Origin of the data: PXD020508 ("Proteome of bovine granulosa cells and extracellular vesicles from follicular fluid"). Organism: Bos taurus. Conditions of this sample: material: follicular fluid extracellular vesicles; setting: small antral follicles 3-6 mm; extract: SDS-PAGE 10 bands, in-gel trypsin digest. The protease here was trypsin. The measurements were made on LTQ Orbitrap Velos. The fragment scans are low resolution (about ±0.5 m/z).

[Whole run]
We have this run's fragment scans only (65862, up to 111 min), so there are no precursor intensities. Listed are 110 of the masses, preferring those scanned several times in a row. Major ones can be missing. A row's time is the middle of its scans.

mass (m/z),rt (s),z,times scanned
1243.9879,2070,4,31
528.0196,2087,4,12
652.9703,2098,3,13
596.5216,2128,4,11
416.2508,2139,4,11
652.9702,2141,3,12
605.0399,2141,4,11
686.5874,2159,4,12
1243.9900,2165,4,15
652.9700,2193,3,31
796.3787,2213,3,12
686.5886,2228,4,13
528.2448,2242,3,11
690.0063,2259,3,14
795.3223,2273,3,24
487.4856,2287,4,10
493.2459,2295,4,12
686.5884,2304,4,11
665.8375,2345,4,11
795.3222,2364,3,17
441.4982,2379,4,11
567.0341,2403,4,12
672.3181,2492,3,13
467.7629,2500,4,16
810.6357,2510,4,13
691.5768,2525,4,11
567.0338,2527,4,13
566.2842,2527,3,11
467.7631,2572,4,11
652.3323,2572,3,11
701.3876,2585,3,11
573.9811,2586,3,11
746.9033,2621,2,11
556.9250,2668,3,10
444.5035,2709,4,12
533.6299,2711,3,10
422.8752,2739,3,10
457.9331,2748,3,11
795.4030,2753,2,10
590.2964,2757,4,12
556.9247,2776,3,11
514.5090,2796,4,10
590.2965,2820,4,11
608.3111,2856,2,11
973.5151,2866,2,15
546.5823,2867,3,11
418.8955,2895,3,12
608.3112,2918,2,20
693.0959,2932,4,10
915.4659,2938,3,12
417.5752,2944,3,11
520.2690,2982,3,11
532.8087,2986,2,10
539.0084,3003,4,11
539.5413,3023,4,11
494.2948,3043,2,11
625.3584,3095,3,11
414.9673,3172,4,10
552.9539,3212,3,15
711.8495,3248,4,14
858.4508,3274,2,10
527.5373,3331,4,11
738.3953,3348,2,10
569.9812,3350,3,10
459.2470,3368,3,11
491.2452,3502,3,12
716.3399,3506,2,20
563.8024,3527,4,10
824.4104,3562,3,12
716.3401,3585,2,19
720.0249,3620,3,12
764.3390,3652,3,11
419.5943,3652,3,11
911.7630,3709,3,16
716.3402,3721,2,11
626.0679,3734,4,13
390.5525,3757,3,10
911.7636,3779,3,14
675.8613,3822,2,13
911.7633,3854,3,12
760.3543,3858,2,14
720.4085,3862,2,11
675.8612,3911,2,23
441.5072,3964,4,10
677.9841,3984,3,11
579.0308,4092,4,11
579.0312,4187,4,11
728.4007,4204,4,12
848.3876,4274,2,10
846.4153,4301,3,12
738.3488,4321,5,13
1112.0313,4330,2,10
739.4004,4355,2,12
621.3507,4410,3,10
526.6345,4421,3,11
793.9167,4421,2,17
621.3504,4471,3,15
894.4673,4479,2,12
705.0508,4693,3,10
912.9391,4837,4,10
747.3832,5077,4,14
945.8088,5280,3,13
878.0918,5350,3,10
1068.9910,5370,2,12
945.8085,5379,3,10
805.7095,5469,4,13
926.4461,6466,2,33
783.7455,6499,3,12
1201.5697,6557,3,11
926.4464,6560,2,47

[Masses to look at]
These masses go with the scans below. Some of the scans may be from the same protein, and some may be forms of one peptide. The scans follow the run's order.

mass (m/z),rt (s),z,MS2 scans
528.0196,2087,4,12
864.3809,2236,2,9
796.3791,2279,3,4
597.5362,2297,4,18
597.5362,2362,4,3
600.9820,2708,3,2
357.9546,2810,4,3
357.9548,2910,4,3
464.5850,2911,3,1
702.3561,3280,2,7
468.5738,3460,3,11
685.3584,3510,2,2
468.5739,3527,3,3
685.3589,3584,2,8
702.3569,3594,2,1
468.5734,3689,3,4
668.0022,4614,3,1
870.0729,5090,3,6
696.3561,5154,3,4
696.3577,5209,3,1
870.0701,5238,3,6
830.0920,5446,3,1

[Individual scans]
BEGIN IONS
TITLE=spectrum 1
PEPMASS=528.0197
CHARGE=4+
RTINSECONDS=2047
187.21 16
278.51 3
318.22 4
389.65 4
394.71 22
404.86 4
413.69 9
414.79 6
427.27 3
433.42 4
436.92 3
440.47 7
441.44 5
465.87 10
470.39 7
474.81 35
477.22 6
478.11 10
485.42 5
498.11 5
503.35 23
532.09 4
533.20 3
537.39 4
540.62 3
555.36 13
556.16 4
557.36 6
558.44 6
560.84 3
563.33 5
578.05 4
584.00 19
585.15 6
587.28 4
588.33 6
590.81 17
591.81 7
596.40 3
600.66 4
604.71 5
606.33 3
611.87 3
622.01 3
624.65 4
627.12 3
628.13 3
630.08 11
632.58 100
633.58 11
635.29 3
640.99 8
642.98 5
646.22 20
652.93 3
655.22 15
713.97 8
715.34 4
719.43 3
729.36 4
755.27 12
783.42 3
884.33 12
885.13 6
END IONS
Identified fragments: a2 187.21; y7²⁺ 413.69; y8²⁺ 478.11; y4 555.36; y10²⁺ 590.81; y16³⁺ 632.58; y11²⁺ or b6-NH3 655.22; b13²⁺ 713.97; y12²⁺ 719.43; y13²⁺ 755.27; b7-H2O 783.42; y15²⁺ 884.33
Assignment: TLKEEAEKPEEAAKDQHR (confident, 99%)

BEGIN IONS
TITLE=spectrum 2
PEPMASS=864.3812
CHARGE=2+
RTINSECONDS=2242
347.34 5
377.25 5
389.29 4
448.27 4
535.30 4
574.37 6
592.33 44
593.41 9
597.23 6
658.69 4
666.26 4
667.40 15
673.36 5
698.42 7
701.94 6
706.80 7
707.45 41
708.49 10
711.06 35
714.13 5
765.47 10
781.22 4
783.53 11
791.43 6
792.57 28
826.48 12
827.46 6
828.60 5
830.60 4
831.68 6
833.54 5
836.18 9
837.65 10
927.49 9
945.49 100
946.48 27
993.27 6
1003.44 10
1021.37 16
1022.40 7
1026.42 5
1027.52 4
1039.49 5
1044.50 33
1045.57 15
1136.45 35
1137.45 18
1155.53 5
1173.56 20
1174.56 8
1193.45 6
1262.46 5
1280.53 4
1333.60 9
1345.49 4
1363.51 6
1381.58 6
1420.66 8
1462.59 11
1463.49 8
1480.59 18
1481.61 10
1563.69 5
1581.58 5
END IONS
Identified fragments: y3-NH3 377.25; y4-NH3 448.27; b5-H2O 574.37; b5 592.33; b7 791.43; y10 1136.45; y10 iso1 1137.45; b14 1581.58
Assignment: FGNWSAQPSC(cam)KASC(cam)K (unlikely, 25%)

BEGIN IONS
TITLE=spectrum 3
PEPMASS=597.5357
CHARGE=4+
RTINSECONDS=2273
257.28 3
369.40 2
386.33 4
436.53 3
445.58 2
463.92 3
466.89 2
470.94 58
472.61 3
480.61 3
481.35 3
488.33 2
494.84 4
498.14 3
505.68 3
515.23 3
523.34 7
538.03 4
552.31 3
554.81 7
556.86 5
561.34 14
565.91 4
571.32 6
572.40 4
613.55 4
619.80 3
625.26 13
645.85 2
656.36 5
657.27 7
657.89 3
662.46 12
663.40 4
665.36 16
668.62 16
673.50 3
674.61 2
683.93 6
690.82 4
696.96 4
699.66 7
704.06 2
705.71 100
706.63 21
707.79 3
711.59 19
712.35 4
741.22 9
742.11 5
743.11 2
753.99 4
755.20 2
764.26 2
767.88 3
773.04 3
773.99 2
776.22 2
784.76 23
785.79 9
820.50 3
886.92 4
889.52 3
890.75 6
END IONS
Identified fragments: y13³⁺ 470.94; b5 515.23; b13²⁺ or y18³⁺ 625.26; y13²⁺ or b21³⁺ 705.71; y14²⁺ 741.22; y15²⁺ 784.76
Assignment: AGQEETGFSAPSSQPAKESHSVR (confident, 99%)

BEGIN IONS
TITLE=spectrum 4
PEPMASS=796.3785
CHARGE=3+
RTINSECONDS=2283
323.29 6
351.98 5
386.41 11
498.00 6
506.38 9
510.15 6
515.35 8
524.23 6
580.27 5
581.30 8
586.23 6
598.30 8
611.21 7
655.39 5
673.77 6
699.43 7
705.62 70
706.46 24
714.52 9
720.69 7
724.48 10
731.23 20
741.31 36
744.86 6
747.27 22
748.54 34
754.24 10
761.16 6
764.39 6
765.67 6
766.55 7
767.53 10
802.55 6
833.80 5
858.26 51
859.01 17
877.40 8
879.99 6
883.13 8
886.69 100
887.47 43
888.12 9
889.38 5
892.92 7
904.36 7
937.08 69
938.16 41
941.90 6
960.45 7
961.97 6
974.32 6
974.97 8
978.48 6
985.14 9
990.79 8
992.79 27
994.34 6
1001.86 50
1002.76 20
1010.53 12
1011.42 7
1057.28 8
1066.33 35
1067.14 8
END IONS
Identified fragments: b4 386.41; b5 515.35; b6-H2O 598.30; b7-H2O 655.39; y13²⁺ 705.62; y6 714.52; y14²⁺ 741.31; b8-H2O 802.55; y16²⁺ 858.26; y17²⁺ 886.69; y18²⁺ 937.08; b10-H2O 960.45; b10 978.48; y19-H2O²⁺ or y9-H2O 992.79; y19²⁺ 1001.86; y9 1010.53; y9 iso1 1011.42; y20²⁺ 1066.33
Assignment: AGQEETGFSAPSSQPAKESHSVR (confident, 99%)

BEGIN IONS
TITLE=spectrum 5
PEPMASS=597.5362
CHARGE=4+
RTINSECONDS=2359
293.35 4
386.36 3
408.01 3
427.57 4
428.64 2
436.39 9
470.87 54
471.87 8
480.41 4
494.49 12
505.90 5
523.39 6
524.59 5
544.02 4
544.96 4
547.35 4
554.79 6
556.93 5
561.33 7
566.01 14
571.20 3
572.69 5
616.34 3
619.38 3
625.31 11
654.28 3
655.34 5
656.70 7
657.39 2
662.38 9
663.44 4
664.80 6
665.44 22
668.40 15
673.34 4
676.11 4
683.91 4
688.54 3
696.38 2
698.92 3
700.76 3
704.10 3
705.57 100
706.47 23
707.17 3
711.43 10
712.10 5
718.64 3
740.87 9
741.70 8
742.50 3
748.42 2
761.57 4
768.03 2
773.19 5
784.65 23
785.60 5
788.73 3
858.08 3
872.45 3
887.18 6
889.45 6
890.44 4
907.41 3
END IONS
The same precursor as scan 3. The peaks in common include scan 3's y13³⁺, y14²⁺ and y15²⁺.
Identified fragments: y13³⁺ 470.87; y14³⁺ 494.49; b13²⁺ or y18³⁺ 625.31; y19³⁺ 668.40; b7 673.34; y13²⁺ 705.57; y20³⁺ 711.43; y14²⁺ 740.87; y15²⁺ 784.65; b9 907.41
Assignment: AGQEETGFSAPSSQPAKESHSVR (confident, 99%)

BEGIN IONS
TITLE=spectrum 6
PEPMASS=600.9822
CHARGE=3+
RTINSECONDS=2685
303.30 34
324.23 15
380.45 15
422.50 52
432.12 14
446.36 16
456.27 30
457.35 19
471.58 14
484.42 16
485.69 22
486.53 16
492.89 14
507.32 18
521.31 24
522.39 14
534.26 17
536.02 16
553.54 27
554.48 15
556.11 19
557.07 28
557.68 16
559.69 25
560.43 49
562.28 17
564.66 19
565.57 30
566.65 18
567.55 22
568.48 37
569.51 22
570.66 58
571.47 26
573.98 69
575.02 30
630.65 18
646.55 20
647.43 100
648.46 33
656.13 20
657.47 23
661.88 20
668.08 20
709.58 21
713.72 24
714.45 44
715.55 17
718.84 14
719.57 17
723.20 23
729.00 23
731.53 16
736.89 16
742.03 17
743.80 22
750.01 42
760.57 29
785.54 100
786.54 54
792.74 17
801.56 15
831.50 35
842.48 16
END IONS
Identified fragments: y2 303.30; b3 456.27; b8²⁺ 521.31; y4 560.43; y5 647.43; y5 iso1 648.46; b5 714.45; b5 iso1 715.55; b12²⁺ 750.01; y6 760.57; y7 831.50; b6 842.48
Assignment: RLWEEQQAISKEQR (confident, 99%)

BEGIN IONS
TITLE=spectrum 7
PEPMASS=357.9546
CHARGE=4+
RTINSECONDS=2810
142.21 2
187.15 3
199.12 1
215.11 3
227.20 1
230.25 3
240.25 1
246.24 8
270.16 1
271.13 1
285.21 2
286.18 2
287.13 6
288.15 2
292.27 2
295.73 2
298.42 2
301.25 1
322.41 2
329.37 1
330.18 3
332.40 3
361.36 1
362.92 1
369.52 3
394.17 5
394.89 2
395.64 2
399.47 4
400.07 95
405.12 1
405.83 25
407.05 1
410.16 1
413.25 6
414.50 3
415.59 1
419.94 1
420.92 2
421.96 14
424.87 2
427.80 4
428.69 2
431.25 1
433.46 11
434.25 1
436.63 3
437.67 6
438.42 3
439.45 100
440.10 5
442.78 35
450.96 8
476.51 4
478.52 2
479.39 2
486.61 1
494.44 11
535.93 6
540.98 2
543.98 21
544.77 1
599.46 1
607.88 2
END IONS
Identified fragments: a2 187.15; b2 215.11; y2 246.24; y10³⁺ 405.83; y11-H2O³⁺ 433.46; y11³⁺ 439.45; y8²⁺ 494.44; y9²⁺ 543.98
Assignment: ITQVLHFTKDAR (confident, 99%)

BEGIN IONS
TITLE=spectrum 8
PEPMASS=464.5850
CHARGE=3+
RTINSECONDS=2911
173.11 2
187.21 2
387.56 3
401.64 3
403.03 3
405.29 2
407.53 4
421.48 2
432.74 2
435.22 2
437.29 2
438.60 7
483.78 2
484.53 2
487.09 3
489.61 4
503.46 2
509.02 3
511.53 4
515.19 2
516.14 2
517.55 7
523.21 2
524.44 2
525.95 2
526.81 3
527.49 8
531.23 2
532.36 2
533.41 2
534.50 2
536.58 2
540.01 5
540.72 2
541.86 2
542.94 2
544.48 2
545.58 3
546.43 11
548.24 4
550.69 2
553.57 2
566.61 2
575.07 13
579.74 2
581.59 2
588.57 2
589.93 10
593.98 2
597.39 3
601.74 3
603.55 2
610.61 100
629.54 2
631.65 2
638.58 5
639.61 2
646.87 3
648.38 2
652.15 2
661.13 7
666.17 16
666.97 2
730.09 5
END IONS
Identified fragments: b2 173.11; b5 487.09; y9²⁺ 575.07; y10²⁺ 610.61; y5 648.38
Assignment: ATADQTRNFLVR (confident, 99%)

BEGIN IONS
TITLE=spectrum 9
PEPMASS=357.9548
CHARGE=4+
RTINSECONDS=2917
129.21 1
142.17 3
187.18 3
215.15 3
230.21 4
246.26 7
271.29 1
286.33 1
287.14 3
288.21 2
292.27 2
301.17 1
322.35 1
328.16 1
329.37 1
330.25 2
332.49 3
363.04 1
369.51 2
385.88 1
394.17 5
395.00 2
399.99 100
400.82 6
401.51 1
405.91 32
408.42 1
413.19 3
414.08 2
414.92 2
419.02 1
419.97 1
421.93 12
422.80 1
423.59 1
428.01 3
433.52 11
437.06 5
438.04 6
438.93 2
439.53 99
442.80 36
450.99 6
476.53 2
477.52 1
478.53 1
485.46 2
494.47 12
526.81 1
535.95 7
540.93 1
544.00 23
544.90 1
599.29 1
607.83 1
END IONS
Same precursor as scan 7, but 2 min later. Shared peaks include scan 7's b2, y2, y8²⁺, y9²⁺, y10³⁺ and y11³⁺.
Identified fragments: a2 187.18; b2 215.15; y2 246.26; y10³⁺ 405.91; y11-H2O³⁺ 433.52; y11³⁺ 439.53; y8²⁺ 494.47; y9²⁺ 544.00
Assignment: ITQVLHFTKDAR (confident, 98%)

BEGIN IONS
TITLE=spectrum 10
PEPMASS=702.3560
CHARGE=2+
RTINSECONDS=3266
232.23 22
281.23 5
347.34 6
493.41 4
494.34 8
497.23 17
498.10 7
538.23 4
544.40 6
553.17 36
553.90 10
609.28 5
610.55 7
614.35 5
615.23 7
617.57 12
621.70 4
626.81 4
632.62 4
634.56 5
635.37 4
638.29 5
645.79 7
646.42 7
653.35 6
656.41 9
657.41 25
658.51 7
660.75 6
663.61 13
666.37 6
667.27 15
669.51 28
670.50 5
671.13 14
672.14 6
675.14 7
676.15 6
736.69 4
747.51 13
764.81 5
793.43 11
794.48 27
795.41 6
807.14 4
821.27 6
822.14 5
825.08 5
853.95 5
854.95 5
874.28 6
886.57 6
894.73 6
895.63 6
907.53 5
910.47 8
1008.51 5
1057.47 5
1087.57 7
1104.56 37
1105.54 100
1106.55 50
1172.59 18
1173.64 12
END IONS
Identified fragments: y2 232.23; y10²⁺ 553.17; y5 609.28; y11²⁺ 645.79; b5 667.27; y10-NH3 1087.57; y10 1104.56; b10 1172.59; b10 iso1 1173.64
Assignment: LWVMHGAVMFGR (confident, 99%)

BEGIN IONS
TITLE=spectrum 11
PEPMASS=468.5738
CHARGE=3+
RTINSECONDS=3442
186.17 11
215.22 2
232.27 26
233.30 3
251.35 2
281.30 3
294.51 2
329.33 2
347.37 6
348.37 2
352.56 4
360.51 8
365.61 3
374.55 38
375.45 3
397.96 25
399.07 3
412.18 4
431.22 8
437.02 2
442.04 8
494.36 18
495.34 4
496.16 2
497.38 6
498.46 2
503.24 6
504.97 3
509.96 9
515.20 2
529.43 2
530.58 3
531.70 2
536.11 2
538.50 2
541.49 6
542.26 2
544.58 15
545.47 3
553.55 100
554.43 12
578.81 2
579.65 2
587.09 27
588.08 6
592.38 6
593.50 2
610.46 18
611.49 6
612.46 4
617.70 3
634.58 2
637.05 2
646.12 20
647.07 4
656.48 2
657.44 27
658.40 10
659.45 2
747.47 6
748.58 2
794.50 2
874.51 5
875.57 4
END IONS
Identified fragments: y6²⁺ 329.33; b6²⁺ or y3 374.55; y7²⁺ 397.96; b5-H2O 592.38; b5-H2O iso1 593.50; b5 610.46; b5 iso1 611.49; y6 657.44; y6 iso1 658.40; b6 747.47; b6 iso1 748.58; y7 794.50
Assignment: MDYTVHGILQAR (probable, 85%)

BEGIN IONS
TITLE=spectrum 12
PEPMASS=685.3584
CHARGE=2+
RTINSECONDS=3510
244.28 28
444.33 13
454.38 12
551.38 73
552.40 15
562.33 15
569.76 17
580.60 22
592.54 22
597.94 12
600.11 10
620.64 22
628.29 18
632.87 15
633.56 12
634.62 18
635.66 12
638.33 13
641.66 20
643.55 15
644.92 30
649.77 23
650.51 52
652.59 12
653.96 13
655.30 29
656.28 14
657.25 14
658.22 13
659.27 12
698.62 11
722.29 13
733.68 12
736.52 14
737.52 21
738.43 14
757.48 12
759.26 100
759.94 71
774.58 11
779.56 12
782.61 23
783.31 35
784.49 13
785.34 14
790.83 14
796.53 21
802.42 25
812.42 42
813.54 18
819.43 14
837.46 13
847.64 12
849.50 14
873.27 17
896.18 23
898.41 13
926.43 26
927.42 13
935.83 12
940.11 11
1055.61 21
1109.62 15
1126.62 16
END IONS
Identified fragments: y2 244.28; b4 444.33; y4 454.38; y5 551.38; y5 iso1 552.40; y10²⁺ 592.54; b6-NH3 655.30; b6-NH3 iso1 656.28; y6 698.62; b7-NH3 802.42; y7 812.42; y7 iso1 813.54; b7 819.43; b8-H2O 898.41; y8 926.43; y8 iso1 927.42; y9 1055.61; b10-NH3 1109.62; b10 1126.62
Assignment: (ac)-SGKENNFPPLPK (confident, 99%)

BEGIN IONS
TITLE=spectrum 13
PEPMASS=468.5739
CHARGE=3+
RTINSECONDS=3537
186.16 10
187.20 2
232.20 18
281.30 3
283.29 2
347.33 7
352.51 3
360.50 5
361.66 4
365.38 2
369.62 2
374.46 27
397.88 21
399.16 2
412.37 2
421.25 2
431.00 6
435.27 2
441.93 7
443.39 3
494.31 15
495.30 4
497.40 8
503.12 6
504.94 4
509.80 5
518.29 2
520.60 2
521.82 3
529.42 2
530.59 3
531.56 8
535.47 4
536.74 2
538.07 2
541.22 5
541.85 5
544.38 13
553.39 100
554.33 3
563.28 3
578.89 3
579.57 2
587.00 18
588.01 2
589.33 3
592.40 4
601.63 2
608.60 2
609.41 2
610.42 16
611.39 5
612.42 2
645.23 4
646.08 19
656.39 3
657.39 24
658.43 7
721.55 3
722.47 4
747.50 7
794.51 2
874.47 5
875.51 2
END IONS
Same neutral mass as scan 10, in a different charge state, but 5 min later. Shared peaks include scan 10's y2, y5 and y11²⁺.
Identified fragments: y2 232.20; b10²⁺ 587.00; y5 609.41; y11²⁺ 646.08; y8 874.47; y8 iso1 875.51
Assignment: LWVMHGAVMFGR (confident, 98%)

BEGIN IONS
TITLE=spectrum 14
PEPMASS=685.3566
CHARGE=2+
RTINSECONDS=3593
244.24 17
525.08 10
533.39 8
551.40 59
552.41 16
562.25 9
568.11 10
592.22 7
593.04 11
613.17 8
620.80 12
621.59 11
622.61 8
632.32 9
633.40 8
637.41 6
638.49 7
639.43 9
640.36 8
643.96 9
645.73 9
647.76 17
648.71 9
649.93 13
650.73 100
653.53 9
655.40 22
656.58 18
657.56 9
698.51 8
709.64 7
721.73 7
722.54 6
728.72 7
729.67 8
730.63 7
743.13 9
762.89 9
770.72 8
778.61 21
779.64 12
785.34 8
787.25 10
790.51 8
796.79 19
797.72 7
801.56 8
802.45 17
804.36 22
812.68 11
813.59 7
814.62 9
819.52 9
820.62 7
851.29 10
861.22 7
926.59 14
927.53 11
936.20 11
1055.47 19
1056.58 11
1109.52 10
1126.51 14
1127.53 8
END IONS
The same precursor as scan 12. The peaks in common include scan 12's b7, b10, y2, y5, y6, y7, y8 and y9.
Identified fragments: y2 244.24; y5-H2O 533.39; y5 551.40; y5 iso1 552.41; b6-NH3 655.40; y6 698.51; b7-NH3 802.45; y7 812.68; y7 iso1 813.59; b7 819.52; y8 926.59; y8 iso1 927.53; y9 1055.47; y9 iso1 1056.58; b10-NH3 1109.52; b10 1126.51; b10 iso1 1127.53
Assignment: (ac)-SGKENNFPPLPK (confident, 99%)

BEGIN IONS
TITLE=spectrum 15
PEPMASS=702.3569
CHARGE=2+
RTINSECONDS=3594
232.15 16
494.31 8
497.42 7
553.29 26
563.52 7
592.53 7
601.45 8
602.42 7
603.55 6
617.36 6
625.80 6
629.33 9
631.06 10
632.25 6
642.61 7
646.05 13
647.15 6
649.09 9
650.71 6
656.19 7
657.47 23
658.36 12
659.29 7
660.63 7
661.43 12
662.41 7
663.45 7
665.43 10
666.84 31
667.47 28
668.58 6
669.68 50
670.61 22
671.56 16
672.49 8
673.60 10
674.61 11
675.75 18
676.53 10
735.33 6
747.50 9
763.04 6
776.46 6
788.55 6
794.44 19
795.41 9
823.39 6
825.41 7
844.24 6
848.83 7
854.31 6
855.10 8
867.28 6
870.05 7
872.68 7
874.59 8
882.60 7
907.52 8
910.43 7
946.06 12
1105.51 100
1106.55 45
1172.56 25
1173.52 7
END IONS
The same neutral mass as scan 13, in a different charge state. Recurring here: scan 13's y2, y8 and y11²⁺.
Identified fragments: y2 232.15; y11²⁺ 646.05; b5 667.47; b5 iso1 668.58; y8 874.59; b10 1172.56; b10 iso1 1173.52
Assignment: LWVMHGAVMFGR (probable, 90%)

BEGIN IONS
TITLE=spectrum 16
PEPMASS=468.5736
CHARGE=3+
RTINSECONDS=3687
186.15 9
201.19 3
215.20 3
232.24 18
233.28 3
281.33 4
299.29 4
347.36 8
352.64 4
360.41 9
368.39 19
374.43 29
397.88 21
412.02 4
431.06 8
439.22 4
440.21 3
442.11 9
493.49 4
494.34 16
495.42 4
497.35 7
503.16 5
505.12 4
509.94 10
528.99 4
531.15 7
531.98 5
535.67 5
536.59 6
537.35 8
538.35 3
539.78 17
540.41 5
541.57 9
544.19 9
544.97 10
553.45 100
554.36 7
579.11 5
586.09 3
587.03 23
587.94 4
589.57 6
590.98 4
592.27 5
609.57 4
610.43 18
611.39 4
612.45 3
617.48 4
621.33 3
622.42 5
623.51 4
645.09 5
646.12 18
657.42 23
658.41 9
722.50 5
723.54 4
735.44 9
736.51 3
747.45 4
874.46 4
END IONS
Same neutral mass as scan 15, at another charge, but 2 min later. Recurring here: scan 15's y2, y8 and y11²⁺.
Identified fragments: y2 232.24; b10²⁺ 587.03; y11²⁺ 646.12; y8 874.46
Assignment: LWVMHGAVMFGR (probable, 90%)

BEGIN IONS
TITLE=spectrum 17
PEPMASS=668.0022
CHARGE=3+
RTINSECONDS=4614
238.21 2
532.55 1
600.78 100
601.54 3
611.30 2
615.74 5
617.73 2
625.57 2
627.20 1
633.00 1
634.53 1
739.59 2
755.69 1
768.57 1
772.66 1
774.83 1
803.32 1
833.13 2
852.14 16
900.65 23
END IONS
Identified fragments: b11²⁺ 600.78; y8 900.65
Assignment: (ac)-MRAAESGFPLPSRAQGER (possible, 60%)

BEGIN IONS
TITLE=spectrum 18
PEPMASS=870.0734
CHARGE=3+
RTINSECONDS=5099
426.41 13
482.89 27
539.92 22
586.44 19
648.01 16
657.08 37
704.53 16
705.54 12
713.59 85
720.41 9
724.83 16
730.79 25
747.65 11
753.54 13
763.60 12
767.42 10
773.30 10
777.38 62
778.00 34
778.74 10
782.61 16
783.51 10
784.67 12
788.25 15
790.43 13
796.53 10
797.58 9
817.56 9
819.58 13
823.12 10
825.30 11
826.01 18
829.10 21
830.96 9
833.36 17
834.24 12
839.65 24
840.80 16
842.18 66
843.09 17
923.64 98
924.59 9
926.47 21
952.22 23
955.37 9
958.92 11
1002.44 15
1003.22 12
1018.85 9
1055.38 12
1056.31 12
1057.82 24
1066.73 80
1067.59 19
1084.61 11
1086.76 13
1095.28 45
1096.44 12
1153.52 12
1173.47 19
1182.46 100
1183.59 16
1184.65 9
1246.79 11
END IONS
Identified fragments: b7²⁺ 426.41; b8²⁺ 482.89; b9²⁺ 539.92; b11²⁺ 657.08; b12²⁺ 713.59; b13²⁺ 777.38; b14²⁺ 842.18; b15²⁺ 923.64; y8 926.47; b16²⁺ 952.22; b17²⁺ 1002.44; y9 1055.38; b18²⁺ 1066.73; b19²⁺ 1095.28; b20²⁺ 1182.46
Assignment: HRTPC(cam)AQLNSFLQEYGTQGC(pam)QV (probable, 90%)

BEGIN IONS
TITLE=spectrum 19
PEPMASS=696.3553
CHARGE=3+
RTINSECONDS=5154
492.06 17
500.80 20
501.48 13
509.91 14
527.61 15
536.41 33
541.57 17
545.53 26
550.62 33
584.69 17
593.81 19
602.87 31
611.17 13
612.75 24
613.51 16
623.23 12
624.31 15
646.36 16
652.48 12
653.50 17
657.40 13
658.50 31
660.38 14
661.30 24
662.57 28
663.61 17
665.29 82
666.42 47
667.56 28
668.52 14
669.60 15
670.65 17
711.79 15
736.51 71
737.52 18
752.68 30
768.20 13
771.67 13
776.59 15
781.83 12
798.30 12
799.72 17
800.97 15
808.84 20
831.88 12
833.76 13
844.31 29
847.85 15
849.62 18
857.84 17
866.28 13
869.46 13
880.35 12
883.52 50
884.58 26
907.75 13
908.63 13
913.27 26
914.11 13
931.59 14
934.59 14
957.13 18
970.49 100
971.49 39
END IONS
Identified fragments: b10²⁺ 509.91; y4 536.41; b12²⁺ 602.87; y5 665.29; y5 iso1 666.42; y6 736.51; y6 iso1 737.52; b15²⁺ 776.59; y7 883.52; y7 iso1 884.58; b17²⁺ 907.75; b9 931.59; b18²⁺ 957.13; y8 970.49; y8 iso1 971.49
Assignment: LGSRLYGPSSVSFAEDFVR (confident, 99%)

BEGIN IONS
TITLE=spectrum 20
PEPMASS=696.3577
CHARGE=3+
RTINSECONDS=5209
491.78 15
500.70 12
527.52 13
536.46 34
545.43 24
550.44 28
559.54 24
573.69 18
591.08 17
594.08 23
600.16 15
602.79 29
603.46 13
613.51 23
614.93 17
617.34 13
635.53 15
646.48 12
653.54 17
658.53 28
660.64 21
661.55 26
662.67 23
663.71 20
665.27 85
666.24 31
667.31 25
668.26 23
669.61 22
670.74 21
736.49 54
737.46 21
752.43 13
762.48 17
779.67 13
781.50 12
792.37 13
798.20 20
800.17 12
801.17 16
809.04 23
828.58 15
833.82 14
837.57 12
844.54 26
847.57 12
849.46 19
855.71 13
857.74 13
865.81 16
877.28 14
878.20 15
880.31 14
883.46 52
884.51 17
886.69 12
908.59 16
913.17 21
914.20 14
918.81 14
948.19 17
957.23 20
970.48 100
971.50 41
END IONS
Same precursor as scan 19. The peaks in common include scan 19's b18²⁺, y4, y5, y6, y7 and y8.
Identified fragments: y4 536.46; b11²⁺ 559.54; y5 665.27; y5 iso1 666.24; y6 736.49; y6 iso1 737.46; y15²⁺ 837.57; b8 844.54; y7 883.46; y7 iso1 884.51; b18²⁺ 957.23; y8 970.48; y8 iso1 971.50
Assignment: LGSRLYGPSSVSFAEDFVR (confident, 99%)

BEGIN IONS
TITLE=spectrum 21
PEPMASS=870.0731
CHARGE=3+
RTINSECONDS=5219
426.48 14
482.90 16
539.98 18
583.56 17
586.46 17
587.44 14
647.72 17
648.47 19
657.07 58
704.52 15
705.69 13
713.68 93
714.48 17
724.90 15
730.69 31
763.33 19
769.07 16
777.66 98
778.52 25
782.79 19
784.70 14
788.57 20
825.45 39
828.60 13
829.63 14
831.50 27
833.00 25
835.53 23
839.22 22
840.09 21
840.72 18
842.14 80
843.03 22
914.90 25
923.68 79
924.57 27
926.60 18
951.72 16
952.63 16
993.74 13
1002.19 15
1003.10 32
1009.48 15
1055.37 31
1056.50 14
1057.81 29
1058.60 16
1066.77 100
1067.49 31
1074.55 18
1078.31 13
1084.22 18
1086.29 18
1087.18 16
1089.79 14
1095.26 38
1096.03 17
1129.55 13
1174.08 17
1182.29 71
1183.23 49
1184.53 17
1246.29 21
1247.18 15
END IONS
Same precursor as scan 18, but 2 min later. Recurring here: scan 18's b13²⁺, b14²⁺, b15²⁺, b18²⁺, b19²⁺, b20²⁺, y8 and y9.
Identified fragments: b7²⁺ 426.48; b8²⁺ 482.90; b9²⁺ 539.98; b10²⁺ 583.56; b11²⁺ 657.07; b12-H2O²⁺ 704.52; b12²⁺ 713.68; b19³⁺ 730.69; y7 763.33; b13²⁺ 777.66; b14²⁺ 842.14; b15²⁺ 923.68; y8 926.60; y9 1055.37; y9 iso1 1056.50; b18²⁺ 1066.77; b19²⁺ 1095.26; b20²⁺ 1182.29; b21²⁺ 1246.29
Assignment: HRTPC(cam)AQLNSFLQEYGTQGC(pam)QV (probable, 90%)

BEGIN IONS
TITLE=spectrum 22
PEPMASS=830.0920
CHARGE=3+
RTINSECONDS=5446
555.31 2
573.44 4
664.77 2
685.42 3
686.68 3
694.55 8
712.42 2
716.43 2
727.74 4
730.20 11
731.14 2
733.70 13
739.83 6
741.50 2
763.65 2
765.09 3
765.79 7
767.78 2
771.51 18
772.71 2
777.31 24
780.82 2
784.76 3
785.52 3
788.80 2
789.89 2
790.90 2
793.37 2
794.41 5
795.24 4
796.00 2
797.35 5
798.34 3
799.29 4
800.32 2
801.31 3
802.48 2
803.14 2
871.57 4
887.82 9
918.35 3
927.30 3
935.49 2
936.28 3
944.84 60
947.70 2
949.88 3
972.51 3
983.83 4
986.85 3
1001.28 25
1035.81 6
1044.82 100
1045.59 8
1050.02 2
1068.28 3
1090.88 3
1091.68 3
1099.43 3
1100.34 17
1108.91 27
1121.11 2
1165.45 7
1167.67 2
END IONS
Identified fragments: y5 573.44; y14²⁺ 730.20; y21-H2O³⁺ 771.51; y8 871.57; y16²⁺ 887.82; y17²⁺ 944.84; y19²⁺ 1044.82; y20-H2O²⁺ or b10 1100.34; y20²⁺ 1108.91
Assignment: SALQSINEWAAQ(deam)TTDGKLPEVTK (possible, 45%) or SALQSIN(deam)EWAAQTTDGKLPEVTK (possible, 40%)
Positional isomers that this scan does not fully resolve.

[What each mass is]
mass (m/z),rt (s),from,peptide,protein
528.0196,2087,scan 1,TLKEEAEKPEEAAKDQHR,PRKCSH
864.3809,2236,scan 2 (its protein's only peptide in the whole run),FGNWSAQPSC(cam)KASC(cam)K (only a guess),"APOH, if the peptide is right (rests on one peptide)"
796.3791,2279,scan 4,AGQEETGFSAPSSQPAKESHSVR,SLC29A1
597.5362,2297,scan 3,AGQEETGFSAPSSQPAKESHSVR,SLC29A1
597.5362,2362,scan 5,AGQEETGFSAPSSQPAKESHSVR,SLC29A1
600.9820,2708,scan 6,RLWEEQQAISKEQR,PRKCSH
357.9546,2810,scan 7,ITQVLHFTKDAR,C4
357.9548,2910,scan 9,ITQVLHFTKDAR,C4
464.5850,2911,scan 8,ATADQTRNFLVR,C4
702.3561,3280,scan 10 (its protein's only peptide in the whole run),LWVMHGAVMFGR,SLC45A4 (rests on one peptide)
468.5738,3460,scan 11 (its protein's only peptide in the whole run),MDYTVHGILQAR,PHF24 (rests on one peptide)
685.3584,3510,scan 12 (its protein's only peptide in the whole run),(ac)-SGKENNFPPLPK,SCAMP4 (rests on one peptide)
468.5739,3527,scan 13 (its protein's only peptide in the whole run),LWVMHGAVMFGR,SLC45A4 (rests on one peptide)
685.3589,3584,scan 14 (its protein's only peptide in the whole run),(ac)-SGKENNFPPLPK,SCAMP4 (rests on one peptide)
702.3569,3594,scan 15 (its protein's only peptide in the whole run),LWVMHGAVMFGR,SLC45A4 (rests on one peptide)
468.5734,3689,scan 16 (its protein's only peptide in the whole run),LWVMHGAVMFGR,SLC45A4 (rests on one peptide)
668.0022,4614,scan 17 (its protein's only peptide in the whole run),(ac)-MRAAESGFPLPSRAQGER (uncertain),"CMTM3, if the peptide is right (rests on one peptide)"
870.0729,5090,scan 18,HRTPC(cam)AQLNSFLQEYGTQGC(pam)QV,C4
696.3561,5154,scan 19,LGSRLYGPSSVSFAEDFVR,SERPINH1
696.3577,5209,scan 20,LGSRLYGPSSVSFAEDFVR,SERPINH1
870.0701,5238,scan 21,HRTPC(cam)AQLNSFLQEYGTQGC(pam)QV,C4
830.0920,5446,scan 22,SALQSINEWAAQ(deam)TTDGKLPEVTK (site uncertain),SERPINH1

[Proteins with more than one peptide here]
- Scans 1 and 6: 2 peptides of Glucosidase 2 subunit beta (PRKCSH, Q28034). These scans cover residues 177-208 of its 533 residues.
- Scans 7, 8, 9, 18 and 21: 3 peptides of Complement C4 (C4, P01030). These scans cover residues 1644-1667 and 1720-1741 of its 1741 residues.
- Scans 19, 20 and 22: 2 peptides of Serpin H1 (SERPINH1, Q2KJH6). These scans cover residues 130-148 and 168-190 of its 418 residues.